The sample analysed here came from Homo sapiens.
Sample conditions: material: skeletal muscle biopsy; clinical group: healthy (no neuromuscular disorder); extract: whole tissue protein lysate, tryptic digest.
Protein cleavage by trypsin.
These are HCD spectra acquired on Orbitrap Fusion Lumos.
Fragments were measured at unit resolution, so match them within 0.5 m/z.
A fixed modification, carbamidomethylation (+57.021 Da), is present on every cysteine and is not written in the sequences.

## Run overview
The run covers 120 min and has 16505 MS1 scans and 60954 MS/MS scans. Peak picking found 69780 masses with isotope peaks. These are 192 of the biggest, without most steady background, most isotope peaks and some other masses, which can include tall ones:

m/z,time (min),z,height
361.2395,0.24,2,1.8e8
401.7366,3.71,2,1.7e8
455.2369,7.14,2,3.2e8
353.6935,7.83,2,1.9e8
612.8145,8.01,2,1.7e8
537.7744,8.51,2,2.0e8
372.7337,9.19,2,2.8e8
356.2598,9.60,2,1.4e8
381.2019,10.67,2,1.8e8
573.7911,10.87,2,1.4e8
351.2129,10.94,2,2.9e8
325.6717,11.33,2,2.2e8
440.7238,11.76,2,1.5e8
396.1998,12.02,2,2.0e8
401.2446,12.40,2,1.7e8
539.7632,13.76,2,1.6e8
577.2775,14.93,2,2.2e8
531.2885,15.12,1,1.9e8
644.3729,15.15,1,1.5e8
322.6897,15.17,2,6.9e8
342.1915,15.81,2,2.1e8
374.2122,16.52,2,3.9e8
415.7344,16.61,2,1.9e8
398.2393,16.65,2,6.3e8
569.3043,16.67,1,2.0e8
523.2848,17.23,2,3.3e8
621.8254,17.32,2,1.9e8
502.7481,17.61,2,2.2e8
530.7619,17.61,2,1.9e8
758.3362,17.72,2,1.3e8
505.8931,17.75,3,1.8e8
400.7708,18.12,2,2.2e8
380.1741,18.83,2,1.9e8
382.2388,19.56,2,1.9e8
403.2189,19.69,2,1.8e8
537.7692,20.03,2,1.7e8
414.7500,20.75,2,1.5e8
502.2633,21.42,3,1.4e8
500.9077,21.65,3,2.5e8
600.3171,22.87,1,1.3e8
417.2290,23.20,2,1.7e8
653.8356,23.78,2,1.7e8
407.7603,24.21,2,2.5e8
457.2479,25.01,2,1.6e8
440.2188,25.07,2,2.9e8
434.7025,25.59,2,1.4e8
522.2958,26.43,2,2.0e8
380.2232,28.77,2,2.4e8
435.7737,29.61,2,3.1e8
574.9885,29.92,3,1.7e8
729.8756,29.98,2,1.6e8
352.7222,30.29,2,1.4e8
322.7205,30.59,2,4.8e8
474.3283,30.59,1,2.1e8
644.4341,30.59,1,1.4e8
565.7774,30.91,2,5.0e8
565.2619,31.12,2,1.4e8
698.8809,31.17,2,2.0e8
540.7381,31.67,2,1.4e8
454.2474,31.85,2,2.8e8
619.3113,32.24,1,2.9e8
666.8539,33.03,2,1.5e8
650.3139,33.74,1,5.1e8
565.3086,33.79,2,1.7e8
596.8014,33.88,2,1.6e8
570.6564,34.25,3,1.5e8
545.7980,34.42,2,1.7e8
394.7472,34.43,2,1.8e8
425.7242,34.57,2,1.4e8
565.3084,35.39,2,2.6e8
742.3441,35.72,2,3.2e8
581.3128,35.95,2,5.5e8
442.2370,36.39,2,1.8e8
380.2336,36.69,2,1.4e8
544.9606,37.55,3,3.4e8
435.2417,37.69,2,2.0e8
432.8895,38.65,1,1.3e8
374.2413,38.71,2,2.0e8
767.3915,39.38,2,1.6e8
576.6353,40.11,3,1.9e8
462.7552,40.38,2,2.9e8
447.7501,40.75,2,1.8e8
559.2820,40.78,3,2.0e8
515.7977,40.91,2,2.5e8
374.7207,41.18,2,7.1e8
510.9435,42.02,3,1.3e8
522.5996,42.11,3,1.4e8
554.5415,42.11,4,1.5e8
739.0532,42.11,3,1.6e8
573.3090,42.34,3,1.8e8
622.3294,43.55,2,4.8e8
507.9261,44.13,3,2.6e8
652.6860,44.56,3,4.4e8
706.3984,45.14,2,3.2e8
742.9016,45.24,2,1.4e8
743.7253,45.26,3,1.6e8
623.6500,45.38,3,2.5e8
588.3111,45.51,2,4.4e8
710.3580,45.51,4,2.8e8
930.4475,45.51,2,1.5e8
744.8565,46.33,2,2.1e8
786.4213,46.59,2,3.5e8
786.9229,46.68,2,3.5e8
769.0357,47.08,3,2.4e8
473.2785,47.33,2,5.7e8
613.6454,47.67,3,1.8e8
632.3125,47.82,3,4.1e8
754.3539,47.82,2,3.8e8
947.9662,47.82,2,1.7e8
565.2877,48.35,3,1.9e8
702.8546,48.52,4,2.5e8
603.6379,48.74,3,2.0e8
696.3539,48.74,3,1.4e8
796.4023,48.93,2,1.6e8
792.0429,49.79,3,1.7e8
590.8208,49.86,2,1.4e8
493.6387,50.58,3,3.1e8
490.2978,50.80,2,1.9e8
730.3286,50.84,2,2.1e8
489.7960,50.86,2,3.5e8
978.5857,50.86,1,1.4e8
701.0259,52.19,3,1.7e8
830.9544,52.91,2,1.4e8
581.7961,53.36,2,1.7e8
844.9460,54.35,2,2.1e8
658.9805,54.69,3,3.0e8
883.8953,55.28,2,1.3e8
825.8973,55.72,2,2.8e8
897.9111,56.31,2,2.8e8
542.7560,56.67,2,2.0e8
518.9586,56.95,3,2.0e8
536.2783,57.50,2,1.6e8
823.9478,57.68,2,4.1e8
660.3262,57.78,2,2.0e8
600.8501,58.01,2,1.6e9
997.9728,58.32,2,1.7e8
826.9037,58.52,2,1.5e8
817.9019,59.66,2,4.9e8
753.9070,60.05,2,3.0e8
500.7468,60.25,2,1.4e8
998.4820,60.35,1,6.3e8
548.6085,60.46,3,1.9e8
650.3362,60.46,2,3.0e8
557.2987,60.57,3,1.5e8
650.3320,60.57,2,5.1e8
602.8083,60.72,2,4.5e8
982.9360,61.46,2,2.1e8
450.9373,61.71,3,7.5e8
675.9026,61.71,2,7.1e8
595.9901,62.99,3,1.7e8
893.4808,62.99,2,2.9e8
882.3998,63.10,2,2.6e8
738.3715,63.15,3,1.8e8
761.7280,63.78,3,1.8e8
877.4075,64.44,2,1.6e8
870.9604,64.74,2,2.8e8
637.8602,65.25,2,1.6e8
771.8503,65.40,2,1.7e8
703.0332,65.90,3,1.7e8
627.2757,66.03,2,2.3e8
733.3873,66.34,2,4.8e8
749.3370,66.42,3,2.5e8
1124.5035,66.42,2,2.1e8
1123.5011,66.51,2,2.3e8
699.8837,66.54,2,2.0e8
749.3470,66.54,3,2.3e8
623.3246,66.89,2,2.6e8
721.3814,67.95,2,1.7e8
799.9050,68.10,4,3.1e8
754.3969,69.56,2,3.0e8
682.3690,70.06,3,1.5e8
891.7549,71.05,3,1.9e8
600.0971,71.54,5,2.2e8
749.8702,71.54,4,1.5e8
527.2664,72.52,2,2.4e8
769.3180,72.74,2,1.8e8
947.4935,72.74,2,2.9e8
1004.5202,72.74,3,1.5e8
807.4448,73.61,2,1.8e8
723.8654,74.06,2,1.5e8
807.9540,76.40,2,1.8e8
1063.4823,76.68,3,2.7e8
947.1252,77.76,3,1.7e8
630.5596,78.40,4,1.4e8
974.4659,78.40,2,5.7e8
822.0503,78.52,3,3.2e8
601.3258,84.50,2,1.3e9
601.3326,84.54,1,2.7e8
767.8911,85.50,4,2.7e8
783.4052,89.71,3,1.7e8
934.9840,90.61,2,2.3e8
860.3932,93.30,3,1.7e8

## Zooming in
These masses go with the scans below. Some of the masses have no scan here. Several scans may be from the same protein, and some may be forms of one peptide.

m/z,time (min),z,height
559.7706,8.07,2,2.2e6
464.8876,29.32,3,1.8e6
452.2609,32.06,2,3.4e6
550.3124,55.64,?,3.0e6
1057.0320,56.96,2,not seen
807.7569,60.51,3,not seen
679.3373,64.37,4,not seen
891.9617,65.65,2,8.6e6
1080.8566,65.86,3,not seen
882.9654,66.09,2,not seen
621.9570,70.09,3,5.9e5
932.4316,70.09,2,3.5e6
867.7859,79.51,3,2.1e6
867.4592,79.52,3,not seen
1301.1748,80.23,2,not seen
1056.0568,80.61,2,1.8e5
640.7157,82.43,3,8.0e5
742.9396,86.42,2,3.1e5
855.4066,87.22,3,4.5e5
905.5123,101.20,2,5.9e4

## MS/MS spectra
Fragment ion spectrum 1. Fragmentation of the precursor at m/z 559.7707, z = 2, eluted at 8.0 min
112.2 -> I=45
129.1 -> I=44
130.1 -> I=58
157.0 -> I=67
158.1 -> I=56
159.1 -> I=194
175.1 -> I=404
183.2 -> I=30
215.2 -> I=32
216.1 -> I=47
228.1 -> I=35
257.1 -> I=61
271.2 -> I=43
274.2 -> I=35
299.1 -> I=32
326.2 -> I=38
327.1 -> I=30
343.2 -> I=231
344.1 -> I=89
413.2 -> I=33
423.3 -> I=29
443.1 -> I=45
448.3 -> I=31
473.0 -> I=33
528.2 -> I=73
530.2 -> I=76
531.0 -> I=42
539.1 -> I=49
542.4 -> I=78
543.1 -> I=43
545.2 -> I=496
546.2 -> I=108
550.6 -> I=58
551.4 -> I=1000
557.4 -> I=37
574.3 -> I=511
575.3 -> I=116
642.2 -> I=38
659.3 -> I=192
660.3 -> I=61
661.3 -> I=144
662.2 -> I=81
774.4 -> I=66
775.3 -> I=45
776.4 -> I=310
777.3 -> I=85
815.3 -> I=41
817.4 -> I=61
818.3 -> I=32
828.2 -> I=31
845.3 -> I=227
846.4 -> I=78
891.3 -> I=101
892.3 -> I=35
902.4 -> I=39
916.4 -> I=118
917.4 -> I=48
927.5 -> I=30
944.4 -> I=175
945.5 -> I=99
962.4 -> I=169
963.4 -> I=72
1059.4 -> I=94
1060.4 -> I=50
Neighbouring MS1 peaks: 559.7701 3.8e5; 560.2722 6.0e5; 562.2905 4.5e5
What each peak is: 175.1 = y1 | 274.2 = y2 | 574.3 = y4 | 776.4 = y6 | 891.3 = y7 | 962.4 = y8 | 228.1 = b2 | 343.2 = b3 | 545.2 = b5 | 659.3 = b6 | 845.3 = b7 | 944.4 = b8 | 157.0 = y1-H2O | 257.1 = y2-NH3 | 326.2 = b3-NH3 | 413.2 = b4-NH3 | 528.2 = b5-NH3 | 642.2 = b6-NH3 | 828.2 = b7-NH3 | 129.1 = a1 | 817.4 = a7 | 916.4 = a8 | 159.1 = W immonium | 546.2 = b5 iso1 | 575.3 = y4 iso1 | 660.3 = b6 iso1 | 777.3 = y6 iso1 | 846.4 = b7 iso1 | 892.3 = y7 iso1 | 945.5 = b8 iso1 | 963.4 = y8 iso1
Suggested sequence: RADSDNWVR
How sure: high
Source protein: Titin (TTN, Q8WZ42)

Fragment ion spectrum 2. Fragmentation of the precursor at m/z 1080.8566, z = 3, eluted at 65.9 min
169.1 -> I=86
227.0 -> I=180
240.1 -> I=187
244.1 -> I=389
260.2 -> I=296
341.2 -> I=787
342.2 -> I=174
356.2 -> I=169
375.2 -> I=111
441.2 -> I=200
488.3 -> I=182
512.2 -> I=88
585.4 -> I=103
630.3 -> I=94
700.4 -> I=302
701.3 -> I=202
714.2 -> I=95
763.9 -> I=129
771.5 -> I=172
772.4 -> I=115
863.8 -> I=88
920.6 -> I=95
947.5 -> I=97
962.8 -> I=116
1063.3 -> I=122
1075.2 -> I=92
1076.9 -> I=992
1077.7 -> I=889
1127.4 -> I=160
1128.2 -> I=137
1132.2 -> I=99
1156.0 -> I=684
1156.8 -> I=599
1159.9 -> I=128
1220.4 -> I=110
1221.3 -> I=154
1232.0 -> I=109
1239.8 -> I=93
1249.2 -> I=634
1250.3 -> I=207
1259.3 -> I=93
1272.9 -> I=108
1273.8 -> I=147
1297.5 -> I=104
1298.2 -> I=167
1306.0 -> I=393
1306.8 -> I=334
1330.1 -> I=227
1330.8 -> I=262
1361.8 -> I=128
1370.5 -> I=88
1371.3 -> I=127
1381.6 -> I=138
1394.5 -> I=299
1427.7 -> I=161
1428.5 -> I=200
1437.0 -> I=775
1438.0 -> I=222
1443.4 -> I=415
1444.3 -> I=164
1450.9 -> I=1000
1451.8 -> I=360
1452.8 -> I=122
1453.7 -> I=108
What each peak is: no ion series assigned
Suggested sequence: unknown

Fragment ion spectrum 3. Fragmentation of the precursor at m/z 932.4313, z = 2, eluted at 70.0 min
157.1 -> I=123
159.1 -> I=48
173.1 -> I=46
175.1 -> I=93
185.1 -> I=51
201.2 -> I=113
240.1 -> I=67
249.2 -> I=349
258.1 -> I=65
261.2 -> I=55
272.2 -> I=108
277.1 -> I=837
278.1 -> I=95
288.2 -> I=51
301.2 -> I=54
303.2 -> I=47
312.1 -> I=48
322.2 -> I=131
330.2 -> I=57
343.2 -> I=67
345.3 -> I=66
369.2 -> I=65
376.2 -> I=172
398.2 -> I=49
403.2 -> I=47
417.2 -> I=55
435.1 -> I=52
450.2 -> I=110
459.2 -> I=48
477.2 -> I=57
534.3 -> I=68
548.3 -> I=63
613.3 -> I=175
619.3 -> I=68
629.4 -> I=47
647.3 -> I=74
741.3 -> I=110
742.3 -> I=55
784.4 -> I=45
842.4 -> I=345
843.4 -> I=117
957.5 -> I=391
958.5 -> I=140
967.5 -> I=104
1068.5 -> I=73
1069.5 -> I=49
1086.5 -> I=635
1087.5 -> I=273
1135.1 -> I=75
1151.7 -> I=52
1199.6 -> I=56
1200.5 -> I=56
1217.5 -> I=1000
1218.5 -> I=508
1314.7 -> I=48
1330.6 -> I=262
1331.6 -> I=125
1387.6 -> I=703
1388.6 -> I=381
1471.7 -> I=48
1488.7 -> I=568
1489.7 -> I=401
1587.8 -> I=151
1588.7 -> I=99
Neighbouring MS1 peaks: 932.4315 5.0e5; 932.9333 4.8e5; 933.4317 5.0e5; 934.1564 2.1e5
What each peak is: 175.1 = y1 | 322.2 = y2 | 450.2 = y3 | 613.3 = y4 | 741.3 = y5 | 842.4 = y6 | 957.5 = y7 | 1086.5 = y8 | 1217.5 = y9 | 1330.6 = y10 | 1387.6 = y11 | 1488.7 = y12 | 1587.8 = y13 | 277.1 = b2 | 376.2 = b3 | 477.2 = b4 | 534.3 = b5 | 647.3 = b6 | 157.1 = y1-H2O | 1068.5 = y8-H2O | 1199.6 = y9-H2O | 1200.5 = y9-NH3 | 1471.7 = y12-NH3 | 459.2 = b4-H2O | 629.4 = b6-H2O | 249.2 = a2 | 619.3 = a6 | 742.3 = y5 iso1 | 843.4 = y6 iso1 | 958.5 = y7 iso1 | 1087.5 = y8 iso1 | 1218.5 = y9 iso1 | 1331.6 = y10 iso1 | 1388.6 = y11 iso1 | 1489.7 = y12 iso1 | 1588.7 = y13 iso1
Suggested sequence: FEVTGLMEDTQYQFR
How sure: high
Source protein: Titin (TTN, Q8WZ42)

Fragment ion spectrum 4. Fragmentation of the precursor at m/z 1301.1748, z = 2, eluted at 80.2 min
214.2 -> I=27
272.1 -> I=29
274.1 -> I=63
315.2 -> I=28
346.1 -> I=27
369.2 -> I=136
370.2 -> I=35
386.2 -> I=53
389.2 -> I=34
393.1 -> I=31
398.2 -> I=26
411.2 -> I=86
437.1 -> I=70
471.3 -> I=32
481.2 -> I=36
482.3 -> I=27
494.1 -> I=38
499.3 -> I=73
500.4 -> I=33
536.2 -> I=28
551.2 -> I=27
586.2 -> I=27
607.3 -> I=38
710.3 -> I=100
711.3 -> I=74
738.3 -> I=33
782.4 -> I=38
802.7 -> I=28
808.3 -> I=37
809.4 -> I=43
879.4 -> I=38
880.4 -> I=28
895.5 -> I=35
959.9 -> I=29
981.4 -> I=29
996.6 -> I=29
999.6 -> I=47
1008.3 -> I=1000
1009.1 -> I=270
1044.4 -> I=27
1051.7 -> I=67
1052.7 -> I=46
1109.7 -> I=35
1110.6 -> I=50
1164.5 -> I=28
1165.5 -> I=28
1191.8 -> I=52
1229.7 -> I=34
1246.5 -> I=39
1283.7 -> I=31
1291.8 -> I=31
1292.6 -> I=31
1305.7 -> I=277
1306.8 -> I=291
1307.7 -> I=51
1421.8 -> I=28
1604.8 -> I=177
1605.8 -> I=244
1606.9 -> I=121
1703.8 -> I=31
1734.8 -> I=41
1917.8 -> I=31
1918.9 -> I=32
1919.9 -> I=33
What each peak is: no ion series assigned
Suggested sequence: not identified

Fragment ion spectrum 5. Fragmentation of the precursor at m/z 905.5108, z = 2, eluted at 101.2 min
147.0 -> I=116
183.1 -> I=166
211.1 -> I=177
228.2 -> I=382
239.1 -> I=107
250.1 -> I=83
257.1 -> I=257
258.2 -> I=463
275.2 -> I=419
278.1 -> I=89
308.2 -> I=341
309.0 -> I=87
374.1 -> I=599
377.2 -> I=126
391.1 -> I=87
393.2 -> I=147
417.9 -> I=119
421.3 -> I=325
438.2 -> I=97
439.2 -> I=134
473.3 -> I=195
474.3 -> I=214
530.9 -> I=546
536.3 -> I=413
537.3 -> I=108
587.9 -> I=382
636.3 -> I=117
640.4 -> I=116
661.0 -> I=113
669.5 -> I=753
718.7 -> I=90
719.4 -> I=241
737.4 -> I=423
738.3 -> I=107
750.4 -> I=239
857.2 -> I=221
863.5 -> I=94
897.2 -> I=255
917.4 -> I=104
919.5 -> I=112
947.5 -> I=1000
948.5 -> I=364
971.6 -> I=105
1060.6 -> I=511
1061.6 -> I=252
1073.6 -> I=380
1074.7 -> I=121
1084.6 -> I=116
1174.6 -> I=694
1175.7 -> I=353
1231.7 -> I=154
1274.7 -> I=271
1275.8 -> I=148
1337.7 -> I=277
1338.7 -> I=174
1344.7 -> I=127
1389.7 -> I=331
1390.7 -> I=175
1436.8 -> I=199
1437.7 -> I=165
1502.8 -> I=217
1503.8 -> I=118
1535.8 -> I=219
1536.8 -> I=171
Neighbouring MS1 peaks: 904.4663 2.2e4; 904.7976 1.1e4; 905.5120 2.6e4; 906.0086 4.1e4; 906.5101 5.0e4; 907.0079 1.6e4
What each peak is: 147.0 = y1 | 275.2 = y2 | 374.1 = y3 | 473.3 = y4 | 636.3 = y5 | 750.4 = y6 | 863.5 = y7 | 1073.6 = y9 | 1274.7 = y12 | 1389.7 = y13 | 1502.8 = y14 | 857.2 = y16(2+) | 308.2 = b3 | 421.3 = b4 | 536.3 = b5 | 737.4 = b8 | 947.5 = b10 | 1060.6 = b11 | 1174.6 = b12 | 1337.7 = b13 | 1436.8 = b14 | 1535.8 = b15 | 257.1 = y2-H2O | 258.2 = y2-NH3 | 719.4 = b8-H2O | 393.2 = a4 | 919.5 = a10 | 537.3 = b5 iso1 | 738.3 = b8 iso1 | 948.5 = b10 iso1 | 1061.6 = b11 iso1 | 1074.7 = y9 iso1 | 1175.7 = b12 iso1 | 1275.8 = y12 iso1 | 1338.7 = b13 iso1 | 1390.7 = y13 iso1 | 1437.7 = b14 iso1 | 1503.8 = y14 iso1 | 1536.8 = b15 iso1
Suggested sequence: PPIIDGGSPIINYVVQK
How sure: high
Source protein: Titin (TTN, Q8WZ42)

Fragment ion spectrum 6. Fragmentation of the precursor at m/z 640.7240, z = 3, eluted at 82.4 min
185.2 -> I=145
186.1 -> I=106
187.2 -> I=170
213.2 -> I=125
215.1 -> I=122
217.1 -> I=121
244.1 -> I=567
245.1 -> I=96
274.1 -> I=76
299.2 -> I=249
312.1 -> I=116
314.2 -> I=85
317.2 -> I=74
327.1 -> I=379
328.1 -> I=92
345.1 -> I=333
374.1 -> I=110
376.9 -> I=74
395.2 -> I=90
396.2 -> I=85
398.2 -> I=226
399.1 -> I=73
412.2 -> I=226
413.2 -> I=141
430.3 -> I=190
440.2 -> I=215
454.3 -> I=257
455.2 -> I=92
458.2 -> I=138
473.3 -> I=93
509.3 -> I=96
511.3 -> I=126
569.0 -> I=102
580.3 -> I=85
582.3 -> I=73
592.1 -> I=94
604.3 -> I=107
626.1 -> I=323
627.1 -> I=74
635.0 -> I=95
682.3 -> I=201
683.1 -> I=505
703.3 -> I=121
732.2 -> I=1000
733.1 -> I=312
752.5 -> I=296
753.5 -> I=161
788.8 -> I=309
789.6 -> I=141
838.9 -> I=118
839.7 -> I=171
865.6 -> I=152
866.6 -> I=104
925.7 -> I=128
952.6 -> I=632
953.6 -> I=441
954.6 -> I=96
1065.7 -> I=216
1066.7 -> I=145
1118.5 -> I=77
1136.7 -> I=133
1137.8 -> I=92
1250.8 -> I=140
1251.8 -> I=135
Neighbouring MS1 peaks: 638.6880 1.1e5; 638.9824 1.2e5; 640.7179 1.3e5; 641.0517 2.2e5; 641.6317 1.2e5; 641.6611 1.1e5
What each peak is: 454.3 = y4 | 582.3 = y5 | 752.5 = y7 | 376.9 = y7(2+) | 865.6 = y8 | 952.6 = y9 | 1065.7 = y10 | 1136.7 = y11 | 569.0 = y11(2+) | 1250.8 = y12 | 626.1 = y12(2+) | 682.3 = y13(2+) | 732.2 = y14(2+) | 788.8 = y15(2+) | 345.1 = b4 | 458.2 = b5 | 327.1 = b4-H2O | 440.2 = b5-H2O | 317.2 = a4 | 430.3 = a5 | 244.1 = b3 or y2 | 838.9 = b17(2+) or y16(2+) | 635.0 = prec-H2O(3+) | 455.2 = y4 iso1 | 753.5 = y7 iso1 | 866.6 = y8 iso1 | 953.6 = y9 iso1 | 1066.7 = y10 iso1 | 1137.8 = y11 iso1 | 1251.8 = y12 iso1
Suggested sequence: AGDTIVLNAISILGKPLPK
How sure: high
Source protein: Titin (TTN, Q8WZ42)

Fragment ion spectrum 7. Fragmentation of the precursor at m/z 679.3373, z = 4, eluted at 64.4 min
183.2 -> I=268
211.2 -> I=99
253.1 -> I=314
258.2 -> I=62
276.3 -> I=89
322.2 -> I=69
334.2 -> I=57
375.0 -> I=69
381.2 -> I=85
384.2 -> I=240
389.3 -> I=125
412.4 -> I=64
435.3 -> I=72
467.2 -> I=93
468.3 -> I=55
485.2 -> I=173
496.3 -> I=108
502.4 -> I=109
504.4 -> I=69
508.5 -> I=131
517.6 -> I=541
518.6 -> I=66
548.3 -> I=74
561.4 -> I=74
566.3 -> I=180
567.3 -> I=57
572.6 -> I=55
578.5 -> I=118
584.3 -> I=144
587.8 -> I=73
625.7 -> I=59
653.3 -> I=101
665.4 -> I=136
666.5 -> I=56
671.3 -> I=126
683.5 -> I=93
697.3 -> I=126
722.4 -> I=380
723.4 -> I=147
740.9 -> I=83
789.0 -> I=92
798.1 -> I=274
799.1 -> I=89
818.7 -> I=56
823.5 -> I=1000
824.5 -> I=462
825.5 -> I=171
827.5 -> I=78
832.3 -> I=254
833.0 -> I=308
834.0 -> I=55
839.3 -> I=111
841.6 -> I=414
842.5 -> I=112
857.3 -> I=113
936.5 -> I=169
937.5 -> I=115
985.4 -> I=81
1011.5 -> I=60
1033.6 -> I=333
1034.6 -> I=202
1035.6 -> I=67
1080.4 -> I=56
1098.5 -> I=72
What each peak is: 276.3 = y2 | 389.3 = y3 | 502.4 = y4 | 665.4 = y5 | 722.4 = y6 | 823.5 = y7 | 412.4 = y7(2+) | 936.5 = y8 | 1033.6 = y9 | 517.6 = y9(2+) | 253.1 = b2 | 384.2 = b3 | 485.2 = b4 | 584.3 = b5 | 671.3 = b6 | 985.4 = b8 | 683.5 = b12(2+) | 740.9 = b13(2+) | 798.1 = b15(2+) | 841.6 = b16(2+) | 258.2 = y2-H2O | 467.2 = b4-H2O | 566.3 = b5-H2O | 653.3 = b6-H2O | 839.3 = b7-H2O | 789.0 = b15-H2O(2+) | 832.3 = b16-H2O(2+) | 567.3 = b5-H2O iso1 | 723.4 = y6 iso1 | 824.5 = y7 iso1 | 937.5 = y8 iso1 | 1034.6 = y9 iso1
Suggested sequence: DHMTVSWKPPADDGGSPITGYLLEK
How sure: high
Source protein: Titin (TTN, Q8WZ42)

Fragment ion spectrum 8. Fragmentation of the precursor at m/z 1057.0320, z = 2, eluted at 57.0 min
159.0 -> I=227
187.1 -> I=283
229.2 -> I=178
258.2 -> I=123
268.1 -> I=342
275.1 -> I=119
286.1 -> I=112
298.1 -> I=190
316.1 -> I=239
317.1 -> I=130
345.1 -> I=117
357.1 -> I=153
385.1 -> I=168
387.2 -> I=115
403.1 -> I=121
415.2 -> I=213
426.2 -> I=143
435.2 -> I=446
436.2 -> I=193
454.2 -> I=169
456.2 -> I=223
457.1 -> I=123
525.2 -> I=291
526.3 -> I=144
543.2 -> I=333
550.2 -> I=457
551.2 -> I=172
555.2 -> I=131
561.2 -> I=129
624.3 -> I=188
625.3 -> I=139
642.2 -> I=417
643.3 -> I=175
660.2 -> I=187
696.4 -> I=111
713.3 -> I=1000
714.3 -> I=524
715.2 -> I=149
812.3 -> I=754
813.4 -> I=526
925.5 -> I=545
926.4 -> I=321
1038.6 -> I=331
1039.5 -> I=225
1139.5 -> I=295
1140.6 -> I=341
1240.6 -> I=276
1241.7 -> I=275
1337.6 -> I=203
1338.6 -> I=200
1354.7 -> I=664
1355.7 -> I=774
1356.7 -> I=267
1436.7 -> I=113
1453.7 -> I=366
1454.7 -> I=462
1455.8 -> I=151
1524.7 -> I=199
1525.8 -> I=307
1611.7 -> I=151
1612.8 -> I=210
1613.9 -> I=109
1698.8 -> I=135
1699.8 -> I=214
What each peak is: 275.1 = y2 | 435.2 = y3 | 550.2 = y4 | 713.3 = y5 | 812.3 = y6 | 925.5 = y7 | 1038.6 = y8 | 1139.5 = y9 | 1240.6 = y10 | 1354.7 = y11 | 1453.7 = y12 | 1524.7 = y13 | 1611.7 = y14 | 1698.8 = y15 | 187.1 = b2 | 286.1 = b3 | 415.2 = b4 | 660.2 = b7 | 696.4 = y5-NH3 | 1337.6 = y11-NH3 | 1436.7 = y12-NH3 | 268.1 = b3-H2O | 642.2 = b7-H2O | 159.0 = a2 | 387.2 = a4 | 258.2 = a3 or y2-NH3 | 551.2 = y4 iso1 | 643.3 = b7-H2O iso1 | 714.3 = y5 iso1 | 926.4 = y7 iso1 | 1039.5 = y8 iso1 | 1338.6 = y11-NH3 iso1
Suggested sequence: VSVESSAVNTTLIVYDCQK
How sure: high
Source protein: Titin (TTN, Q8WZ42)

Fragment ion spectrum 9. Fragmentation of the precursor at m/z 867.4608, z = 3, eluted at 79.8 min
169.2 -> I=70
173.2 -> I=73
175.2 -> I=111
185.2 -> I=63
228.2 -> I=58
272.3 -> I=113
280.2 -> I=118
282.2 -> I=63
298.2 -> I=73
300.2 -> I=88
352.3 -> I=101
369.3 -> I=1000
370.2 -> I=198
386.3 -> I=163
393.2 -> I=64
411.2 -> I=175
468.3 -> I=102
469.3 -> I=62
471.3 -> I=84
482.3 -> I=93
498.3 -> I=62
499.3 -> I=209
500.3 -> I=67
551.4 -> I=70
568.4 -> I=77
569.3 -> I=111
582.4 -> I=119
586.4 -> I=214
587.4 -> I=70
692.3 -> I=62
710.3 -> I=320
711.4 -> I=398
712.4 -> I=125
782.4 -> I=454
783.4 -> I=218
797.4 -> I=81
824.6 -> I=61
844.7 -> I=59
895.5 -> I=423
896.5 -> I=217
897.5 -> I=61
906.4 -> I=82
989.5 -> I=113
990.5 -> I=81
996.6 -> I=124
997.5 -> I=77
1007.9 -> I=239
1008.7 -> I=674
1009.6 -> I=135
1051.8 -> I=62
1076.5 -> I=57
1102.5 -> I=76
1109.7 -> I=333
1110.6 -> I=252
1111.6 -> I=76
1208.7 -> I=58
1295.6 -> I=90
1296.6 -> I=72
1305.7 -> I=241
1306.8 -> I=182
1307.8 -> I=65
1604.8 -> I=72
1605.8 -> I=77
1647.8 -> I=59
What each peak is: 175.2 = y1 | 369.3 = y3 | 185.2 = y3(2+) | 468.3 = y4 | 582.4 = y5 | 711.4 = y6 | 782.4 = y7 | 895.5 = y8 | 1008.7 = y9 | 1109.7 = y10 | 1208.7 = y11 | 1305.7 = y12 | 1604.8 = y15 | 1007.9 = y19(2+) | 1051.8 = y20(2+) | 173.2 = b2 | 386.3 = b4 | 499.3 = b5 | 586.4 = b6 | 996.6 = b10 | 1295.6 = b13 | 797.4 = b16(2+) | 352.3 = y3-NH3 | 482.3 = b5-NH3 | 568.4 = b6-H2O | 569.3 = b6-NH3 | 1076.5 = b11-NH3 | 844.7 = b17-H2O(2+) | 471.3 = a5 | 272.3 = y2 or b3 | 370.2 = y3 iso1 | 500.3 = b5 iso1 | 587.4 = b6 iso1 | 712.4 = y6 iso1 | 783.4 = y7 iso1 | 896.5 = y8 iso1 | 997.5 = b10 iso1 | 1009.6 = y9 iso1 | 1110.6 = y10 iso1 | 1296.6 = b13 iso1 | 1306.8 = y12 iso1 | 1605.8 = y15 iso1
Suggested sequence: TAVNISPPSEPSDPVTILAENVPPR
How sure: high
Source protein: Titin (TTN, Q8WZ42)

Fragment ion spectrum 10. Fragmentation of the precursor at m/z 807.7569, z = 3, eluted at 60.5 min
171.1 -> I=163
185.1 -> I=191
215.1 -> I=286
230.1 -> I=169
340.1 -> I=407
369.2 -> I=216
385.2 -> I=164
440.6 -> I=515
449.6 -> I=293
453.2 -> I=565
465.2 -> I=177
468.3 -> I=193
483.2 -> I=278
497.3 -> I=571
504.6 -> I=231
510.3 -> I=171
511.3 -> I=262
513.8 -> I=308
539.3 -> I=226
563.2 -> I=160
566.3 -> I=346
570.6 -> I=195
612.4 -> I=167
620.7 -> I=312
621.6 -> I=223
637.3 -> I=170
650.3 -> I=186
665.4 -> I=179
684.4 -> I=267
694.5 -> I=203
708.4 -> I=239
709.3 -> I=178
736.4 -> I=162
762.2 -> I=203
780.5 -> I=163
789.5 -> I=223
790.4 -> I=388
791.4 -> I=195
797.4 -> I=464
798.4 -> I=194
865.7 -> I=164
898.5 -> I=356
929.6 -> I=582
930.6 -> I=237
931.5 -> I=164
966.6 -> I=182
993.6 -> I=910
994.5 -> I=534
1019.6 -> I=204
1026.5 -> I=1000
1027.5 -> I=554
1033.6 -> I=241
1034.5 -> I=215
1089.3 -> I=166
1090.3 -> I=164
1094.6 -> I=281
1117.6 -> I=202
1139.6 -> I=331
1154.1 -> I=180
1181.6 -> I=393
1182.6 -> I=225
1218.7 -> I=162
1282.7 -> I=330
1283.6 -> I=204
What each peak is: 708.4 = y6 | 993.6 = y9 | 497.3 = y9(2+) | 1094.6 = y10 | 1181.6 = y11 | 1282.7 = y12 | 1154.1 = y21(2+) | 385.2 = b3 | 684.4 = b6 | 797.4 = b7 | 898.5 = b8 | 1026.5 = b9 | 513.8 = b9(2+) | 1139.6 = b10 | 620.7 = b11(2+) | 465.2 = b4-NH3 | 780.5 = b7-NH3 | 798.4 = b7 iso1 | 994.5 = y9 iso1 | 1027.5 = b9 iso1 | 1182.6 = y11 iso1 | 1283.6 = y12 iso1
Suggested sequence: DIRPSDITQITSTPTSSM(ox)LTIK
How sure: high
Source protein: Titin (TTN, Q8WZ42)

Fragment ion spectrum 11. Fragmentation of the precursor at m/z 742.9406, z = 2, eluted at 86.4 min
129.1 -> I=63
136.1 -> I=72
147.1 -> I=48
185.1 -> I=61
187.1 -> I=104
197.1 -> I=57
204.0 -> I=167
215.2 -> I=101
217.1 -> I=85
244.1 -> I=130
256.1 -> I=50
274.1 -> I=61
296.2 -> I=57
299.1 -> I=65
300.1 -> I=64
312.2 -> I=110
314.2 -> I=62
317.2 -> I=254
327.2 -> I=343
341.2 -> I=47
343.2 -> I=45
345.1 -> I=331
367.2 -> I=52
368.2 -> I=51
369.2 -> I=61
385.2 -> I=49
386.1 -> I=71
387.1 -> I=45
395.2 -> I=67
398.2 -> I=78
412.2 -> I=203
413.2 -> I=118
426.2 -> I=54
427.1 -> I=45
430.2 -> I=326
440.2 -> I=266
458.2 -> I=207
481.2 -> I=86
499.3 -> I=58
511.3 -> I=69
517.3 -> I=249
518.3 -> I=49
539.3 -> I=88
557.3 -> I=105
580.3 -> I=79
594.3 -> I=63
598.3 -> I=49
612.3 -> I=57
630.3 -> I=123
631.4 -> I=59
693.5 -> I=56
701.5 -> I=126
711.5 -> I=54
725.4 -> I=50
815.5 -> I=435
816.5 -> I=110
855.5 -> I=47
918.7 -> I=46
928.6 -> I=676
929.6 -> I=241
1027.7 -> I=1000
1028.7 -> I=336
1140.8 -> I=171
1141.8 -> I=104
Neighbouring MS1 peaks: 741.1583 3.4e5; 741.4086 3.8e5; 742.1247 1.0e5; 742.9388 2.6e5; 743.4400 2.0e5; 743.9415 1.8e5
Against scan 6, the neutral mass is about 435.28 Da lighter. Recurring here: scan 6's b4 and b5. Moved by the same mass: scan 6's y5 to 147.1 (y1 here), y7 to 317.2 (y3 here), y8 to 430.2 (y4 here), y9 to 517.3 (y5 here), y10 to 630.3 (y6 here).
What each peak is: 147.1 = y1 | 204.0 = y2 | 317.2 = y3 | 430.2 = y4 | 517.3 = y5 | 630.3 = y6 | 701.5 = y7 | 815.5 = y8 | 928.6 = y9 | 1027.7 = y10 | 1140.8 = y11 | 244.1 = b3 | 345.1 = b4 | 458.2 = b5 | 557.3 = b6 | 855.5 = b9 | 187.1 = y2-NH3 | 299.1 = y3-H2O | 412.2 = y4-H2O | 499.3 = y5-H2O | 327.2 = b4-H2O | 440.2 = b5-H2O | 539.3 = b6-H2O | 518.3 = y5 iso1 | 631.4 = y6 iso1 | 816.5 = y8 iso1 | 929.6 = y9 iso1 | 1028.7 = y10 iso1 | 1141.8 = y11 iso1
Suggested sequence: AGDTIVLNAISILGK
How sure: high
Source protein: Titin (TTN, Q8WZ42)

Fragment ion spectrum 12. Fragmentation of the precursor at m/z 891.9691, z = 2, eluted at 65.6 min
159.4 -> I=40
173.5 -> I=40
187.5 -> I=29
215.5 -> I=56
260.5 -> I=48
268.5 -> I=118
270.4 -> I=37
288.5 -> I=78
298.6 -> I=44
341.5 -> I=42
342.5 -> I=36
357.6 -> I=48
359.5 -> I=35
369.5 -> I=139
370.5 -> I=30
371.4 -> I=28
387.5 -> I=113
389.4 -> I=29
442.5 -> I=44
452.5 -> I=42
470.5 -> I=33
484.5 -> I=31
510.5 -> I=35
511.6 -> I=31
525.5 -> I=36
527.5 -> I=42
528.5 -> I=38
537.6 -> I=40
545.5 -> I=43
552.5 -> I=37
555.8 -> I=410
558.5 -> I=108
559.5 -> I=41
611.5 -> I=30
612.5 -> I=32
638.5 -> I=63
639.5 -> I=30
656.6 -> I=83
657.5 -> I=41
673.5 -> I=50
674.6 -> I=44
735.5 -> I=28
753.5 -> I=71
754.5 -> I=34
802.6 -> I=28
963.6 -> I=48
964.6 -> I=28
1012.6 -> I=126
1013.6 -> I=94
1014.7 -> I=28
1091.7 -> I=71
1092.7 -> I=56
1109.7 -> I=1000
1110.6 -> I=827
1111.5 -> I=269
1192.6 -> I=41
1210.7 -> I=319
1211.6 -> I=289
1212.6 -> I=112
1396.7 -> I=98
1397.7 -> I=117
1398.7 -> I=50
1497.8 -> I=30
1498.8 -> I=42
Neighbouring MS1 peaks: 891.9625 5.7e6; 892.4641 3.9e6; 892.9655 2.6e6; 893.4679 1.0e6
What each peak is: 260.5 = y2 | 558.5 = y6 | 673.5 = y7 | 802.6 = y8 | 1012.6 = y10 | 1109.7 = y11 | 1210.7 = y12 | 1396.7 = y13 | 1497.8 = y14 | 387.5 = b4 | 484.5 = y5-NH3 | 1091.7 = y11-H2O | 268.5 = b3-H2O | 369.5 = b4-H2O | 656.6 = b6-H2O | 753.5 = b7-H2O | 963.6 = b9-H2O | 359.5 = a4 | 545.5 = a5 | 159.4 = W immonium | 370.5 = b4-H2O iso1 | 559.5 = y6 iso1 | 657.5 = b6-H2O iso1 | 754.5 = b7-H2O iso1 | 964.6 = b9-H2O iso1 | 1013.6 = y10 iso1 | 1110.6 = y11 iso1 | 1211.6 = y12 iso1
Suggested sequence: ATLTWTPPLEDGGSPIK
How sure: high
Source protein: Titin (TTN, Q8WZ42)

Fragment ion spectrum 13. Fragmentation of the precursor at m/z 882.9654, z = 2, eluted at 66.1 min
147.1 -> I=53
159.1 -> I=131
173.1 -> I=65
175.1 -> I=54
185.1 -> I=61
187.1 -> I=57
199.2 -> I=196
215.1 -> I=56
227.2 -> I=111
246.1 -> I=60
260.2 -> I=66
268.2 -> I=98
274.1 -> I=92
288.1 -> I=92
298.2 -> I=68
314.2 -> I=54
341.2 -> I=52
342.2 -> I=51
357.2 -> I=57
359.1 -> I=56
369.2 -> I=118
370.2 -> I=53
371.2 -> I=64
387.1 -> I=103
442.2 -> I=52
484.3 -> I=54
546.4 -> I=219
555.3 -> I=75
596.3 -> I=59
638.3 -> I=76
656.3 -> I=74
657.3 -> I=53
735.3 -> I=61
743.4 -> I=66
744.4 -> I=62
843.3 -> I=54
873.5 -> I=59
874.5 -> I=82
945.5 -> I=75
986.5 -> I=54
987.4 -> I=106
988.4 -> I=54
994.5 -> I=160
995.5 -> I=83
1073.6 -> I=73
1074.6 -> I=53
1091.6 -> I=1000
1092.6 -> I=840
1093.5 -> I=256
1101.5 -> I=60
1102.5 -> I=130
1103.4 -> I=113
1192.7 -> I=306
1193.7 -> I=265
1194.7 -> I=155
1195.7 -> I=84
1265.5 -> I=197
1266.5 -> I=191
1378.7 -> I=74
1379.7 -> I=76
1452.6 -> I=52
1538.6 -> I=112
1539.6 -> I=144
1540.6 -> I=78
Against scan 12, the neutral mass is about 18.01 Da lighter. Recurring here: scan 12's b4 and y2. Moved by the same mass: scan 12's y10 to 994.5, y11 to 1091.6, y12 to 1192.7, y13 to 1378.7.
What each peak is: 147.1 = y1 | 260.2 = y2 | 357.2 = y3 | 994.5 = y10 | 1091.6 = y11 | 546.4 = y11(2+) | 1192.7 = y12 | 1378.7 = y13 | 173.1 = b2 | 387.1 = b4 | 484.3 = y5-NH3 | 638.3 = y7-NH3 | 1073.6 = y11-H2O | 268.2 = b3-H2O | 369.2 = b4-H2O | 555.3 = b5-H2O | 656.3 = b6-H2O | 359.1 = a4 | 743.4 = a7 | 159.1 = W immonium | 995.5 = y10 iso1 | 1092.6 = y11 iso1 | 1193.7 = y12 iso1 | 1379.7 = y13 iso1
Suggested sequence: ATLTWTPPLED(-h2o)GGSPIK
How sure: medium
Runners-up: ATLTWTPPLEDGGS(-h2o)PIK (very low); ATLTWTPPLE(-h2o)DGGSPIK (very low)
The site of the modification is ambiguous.
Source protein: Titin (TTN, Q8WZ42)

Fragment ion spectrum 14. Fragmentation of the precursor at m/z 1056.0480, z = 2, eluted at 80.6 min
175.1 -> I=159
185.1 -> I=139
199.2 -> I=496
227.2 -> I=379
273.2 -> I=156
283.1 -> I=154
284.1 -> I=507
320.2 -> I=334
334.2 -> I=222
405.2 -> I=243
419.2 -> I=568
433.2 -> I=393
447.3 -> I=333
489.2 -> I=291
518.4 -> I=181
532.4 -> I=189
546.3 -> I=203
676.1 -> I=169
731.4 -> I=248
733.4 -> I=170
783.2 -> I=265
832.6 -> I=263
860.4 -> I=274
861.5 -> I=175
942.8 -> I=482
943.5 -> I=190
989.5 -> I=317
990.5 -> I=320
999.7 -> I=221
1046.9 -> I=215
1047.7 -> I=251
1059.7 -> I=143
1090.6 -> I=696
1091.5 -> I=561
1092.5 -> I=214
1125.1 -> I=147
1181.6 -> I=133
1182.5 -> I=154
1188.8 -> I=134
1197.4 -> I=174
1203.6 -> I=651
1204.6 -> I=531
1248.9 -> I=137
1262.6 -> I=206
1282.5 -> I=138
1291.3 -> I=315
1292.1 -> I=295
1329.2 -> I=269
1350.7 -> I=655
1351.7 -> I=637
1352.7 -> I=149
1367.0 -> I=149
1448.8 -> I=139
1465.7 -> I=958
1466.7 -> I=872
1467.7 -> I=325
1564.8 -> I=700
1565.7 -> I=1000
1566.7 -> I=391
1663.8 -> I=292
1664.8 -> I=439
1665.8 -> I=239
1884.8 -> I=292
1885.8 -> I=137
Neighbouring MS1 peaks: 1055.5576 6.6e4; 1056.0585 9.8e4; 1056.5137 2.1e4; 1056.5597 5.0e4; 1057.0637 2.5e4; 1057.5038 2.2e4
What each peak is: 175.1 = y1 | 489.2 = y3 | 731.4 = y5 | 860.4 = y6 | 989.5 = y7 | 1090.6 = y8 | 1203.6 = y9 | 1350.7 = y10 | 676.1 = y10(2+) | 1465.7 = y11 | 733.4 = y11(2+) | 1564.8 = y12 | 1663.8 = y13 | 832.6 = y13(2+) | 942.8 = y15(2+) | 227.2 = b2 | 284.1 = b3 | 447.3 = b4 | 546.3 = b5 | 1448.8 = y11-NH3 | 199.2 = a2 | 419.2 = a4 | 518.4 = a5 | 1046.9 = prec-H2O(2+) | 861.5 = y6 iso1 | 1091.5 = y8 iso1 | 1204.6 = y9 iso1 | 1351.7 = y10 iso1 | 1466.7 = y11 iso1
Suggested sequence: IIGYVVDFLTEENKWQR selected as M+1
How sure: low
Runners-up: IIGYVVDFLTEEN(deam)KWQR (very low)
The 1 Da shift has two readings: isotope or deamidation.
Source protein: Titin (TTN, Q8WZ42), if the peptide is right

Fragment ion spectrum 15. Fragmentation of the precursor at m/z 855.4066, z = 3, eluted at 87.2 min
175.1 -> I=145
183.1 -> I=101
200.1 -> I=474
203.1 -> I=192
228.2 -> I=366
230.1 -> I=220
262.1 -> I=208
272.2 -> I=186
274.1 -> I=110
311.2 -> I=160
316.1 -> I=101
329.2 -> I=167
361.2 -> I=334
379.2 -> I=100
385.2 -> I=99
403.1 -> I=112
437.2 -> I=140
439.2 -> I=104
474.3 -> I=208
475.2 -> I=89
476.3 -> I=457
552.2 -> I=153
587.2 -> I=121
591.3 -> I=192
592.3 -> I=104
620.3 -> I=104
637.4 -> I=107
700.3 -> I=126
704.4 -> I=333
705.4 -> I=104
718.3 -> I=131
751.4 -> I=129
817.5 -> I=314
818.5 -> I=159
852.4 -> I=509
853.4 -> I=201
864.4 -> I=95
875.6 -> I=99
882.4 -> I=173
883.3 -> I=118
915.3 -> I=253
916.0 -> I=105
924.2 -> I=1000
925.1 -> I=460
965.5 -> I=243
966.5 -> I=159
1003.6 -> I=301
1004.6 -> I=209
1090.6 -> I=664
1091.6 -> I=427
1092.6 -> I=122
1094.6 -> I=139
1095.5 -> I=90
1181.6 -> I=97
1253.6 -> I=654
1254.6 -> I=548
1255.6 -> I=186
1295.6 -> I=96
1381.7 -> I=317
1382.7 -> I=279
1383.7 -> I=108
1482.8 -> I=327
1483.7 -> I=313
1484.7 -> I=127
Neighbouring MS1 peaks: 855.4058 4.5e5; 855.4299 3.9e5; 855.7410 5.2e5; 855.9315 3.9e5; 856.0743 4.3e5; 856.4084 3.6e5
What each peak is: 262.1 = y2 | 361.2 = y3 | 474.3 = y4 | 637.4 = y5 | 751.4 = y6 | 852.4 = y7 | 965.5 = y8 | 1094.6 = y9 | 1181.6 = y10 | 591.3 = y10(2+) | 1295.6 = y12 | 875.6 = y16(2+) | 924.2 = y17(2+) | 203.1 = b2 | 316.1 = b3 | 403.1 = b4 | 718.3 = b6 | 385.2 = b4-H2O | 700.3 = b6-H2O | 175.1 = a2 | 620.3 = y5-NH3 or y11(2+) | 475.2 = y4 iso1 | 853.4 = y7 iso1 | 966.5 = y8 iso1 | 1095.5 = y9 iso1
Suggested sequence: AMLSWEPPLEDGGSEITNYIVDK
How sure: fairly high
Source protein: Titin (TTN, Q8WZ42)

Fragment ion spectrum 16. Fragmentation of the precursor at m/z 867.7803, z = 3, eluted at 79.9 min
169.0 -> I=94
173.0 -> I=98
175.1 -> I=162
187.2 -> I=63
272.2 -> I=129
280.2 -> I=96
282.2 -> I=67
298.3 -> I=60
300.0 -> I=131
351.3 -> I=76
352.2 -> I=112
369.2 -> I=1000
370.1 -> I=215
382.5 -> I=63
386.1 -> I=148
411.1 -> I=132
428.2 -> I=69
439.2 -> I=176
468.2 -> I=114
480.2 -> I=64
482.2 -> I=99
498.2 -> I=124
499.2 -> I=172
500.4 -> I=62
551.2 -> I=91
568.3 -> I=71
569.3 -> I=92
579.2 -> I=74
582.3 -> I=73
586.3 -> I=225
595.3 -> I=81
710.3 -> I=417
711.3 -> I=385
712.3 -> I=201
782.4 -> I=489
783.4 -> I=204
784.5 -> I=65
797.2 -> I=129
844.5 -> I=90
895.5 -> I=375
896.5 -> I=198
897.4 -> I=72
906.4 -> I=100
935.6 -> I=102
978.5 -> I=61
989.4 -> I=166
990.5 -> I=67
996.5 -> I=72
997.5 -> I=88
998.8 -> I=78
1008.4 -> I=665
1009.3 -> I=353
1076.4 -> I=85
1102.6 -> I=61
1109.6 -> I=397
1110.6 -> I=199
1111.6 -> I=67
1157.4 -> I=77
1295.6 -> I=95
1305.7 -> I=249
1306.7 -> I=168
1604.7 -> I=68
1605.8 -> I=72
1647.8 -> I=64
What each peak is: 175.1 = y1 | 369.2 = y3 | 468.2 = y4 | 582.3 = y5 | 782.4 = y7 | 895.5 = y8 | 1109.6 = y10 | 1305.7 = y12 | 1604.7 = y15 | 1008.4 = y19(2+) | 173.0 = b2 | 386.1 = b4 | 499.2 = b5 | 586.3 = b6 | 996.5 = b10 | 1295.6 = b13 | 797.2 = b16(2+) | 351.3 = y3-H2O | 352.2 = y3-NH3 | 482.2 = b5-NH3 | 568.3 = b6-H2O | 569.3 = b6-NH3 | 978.5 = b10-H2O | 1076.4 = b11-NH3 | 844.5 = b17-H2O(2+) | 272.2 = y2 or b3 | 370.1 = y3 iso1 | 500.4 = b5 iso1 | 783.4 = y7 iso1 | 896.5 = y8 iso1 | 1110.6 = y10 iso1 | 1306.7 = y12 iso1 | 1605.8 = y15 iso1
Suggested sequence: TAVNISPPSEPSDPVTILAENVPPR selected as M+1
How sure: very low
Runners-up: TAVNISPPSEPSDPVTILAEN(deam)VPPR (very low)
Source protein: Titin (TTN, Q8WZ42), if the peptide is right

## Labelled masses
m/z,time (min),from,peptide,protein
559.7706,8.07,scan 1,RADSDNWVR,TTN
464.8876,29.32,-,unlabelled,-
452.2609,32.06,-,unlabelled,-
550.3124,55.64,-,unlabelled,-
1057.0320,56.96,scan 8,VSVESSAVNTTLIVYDCQK,TTN
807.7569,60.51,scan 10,DIRPSDITQITSTPTSSM(ox)LTIK,TTN
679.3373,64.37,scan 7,DHMTVSWKPPADDGGSPITGYLLEK,TTN
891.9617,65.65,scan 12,ATLTWTPPLEDGGSPIK,TTN
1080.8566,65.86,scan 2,unlabelled,-
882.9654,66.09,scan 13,ATLTWTPPLED(-h2o)GGSPIK (site uncertain),TTN
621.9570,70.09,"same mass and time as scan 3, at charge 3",FEVTGLMEDTQYQFR,TTN
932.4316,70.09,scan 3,FEVTGLMEDTQYQFR,TTN
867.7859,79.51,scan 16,TAVNISPPSEPSDPVTILAENVPPR selected as M+1 (only a guess),"TTN, if the peptide is right"
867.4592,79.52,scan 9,TAVNISPPSEPSDPVTILAENVPPR,TTN
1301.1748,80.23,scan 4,unlabelled,-
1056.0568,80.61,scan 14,IIGYVVDFLTEENKWQR selected as M+1 (only a guess),"TTN, if the peptide is right"
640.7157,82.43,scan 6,AGDTIVLNAISILGKPLPK,TTN
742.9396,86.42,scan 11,AGDTIVLNAISILGK,TTN
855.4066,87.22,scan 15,AMLSWEPPLEDGGSEITNYIVDK,TTN
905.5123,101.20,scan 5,PPIIDGGSPIINYVVQK,TTN

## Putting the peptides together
- Scans 1, 3, 5, 6, 7, 8, 9, 10, 11, 12, 13 and 15: 11 peptides of Titin (TTN, Q8WZ42). These scans cover residues 20197-20221, 20332-20354, 20429-20453, 20556-20564, 20576-20590, 20736-20752, 20956-20974, 21319-21337, 21346-21367 and 21416-21432 of its 34350 residues. Scans 14 and 16 may belong here too.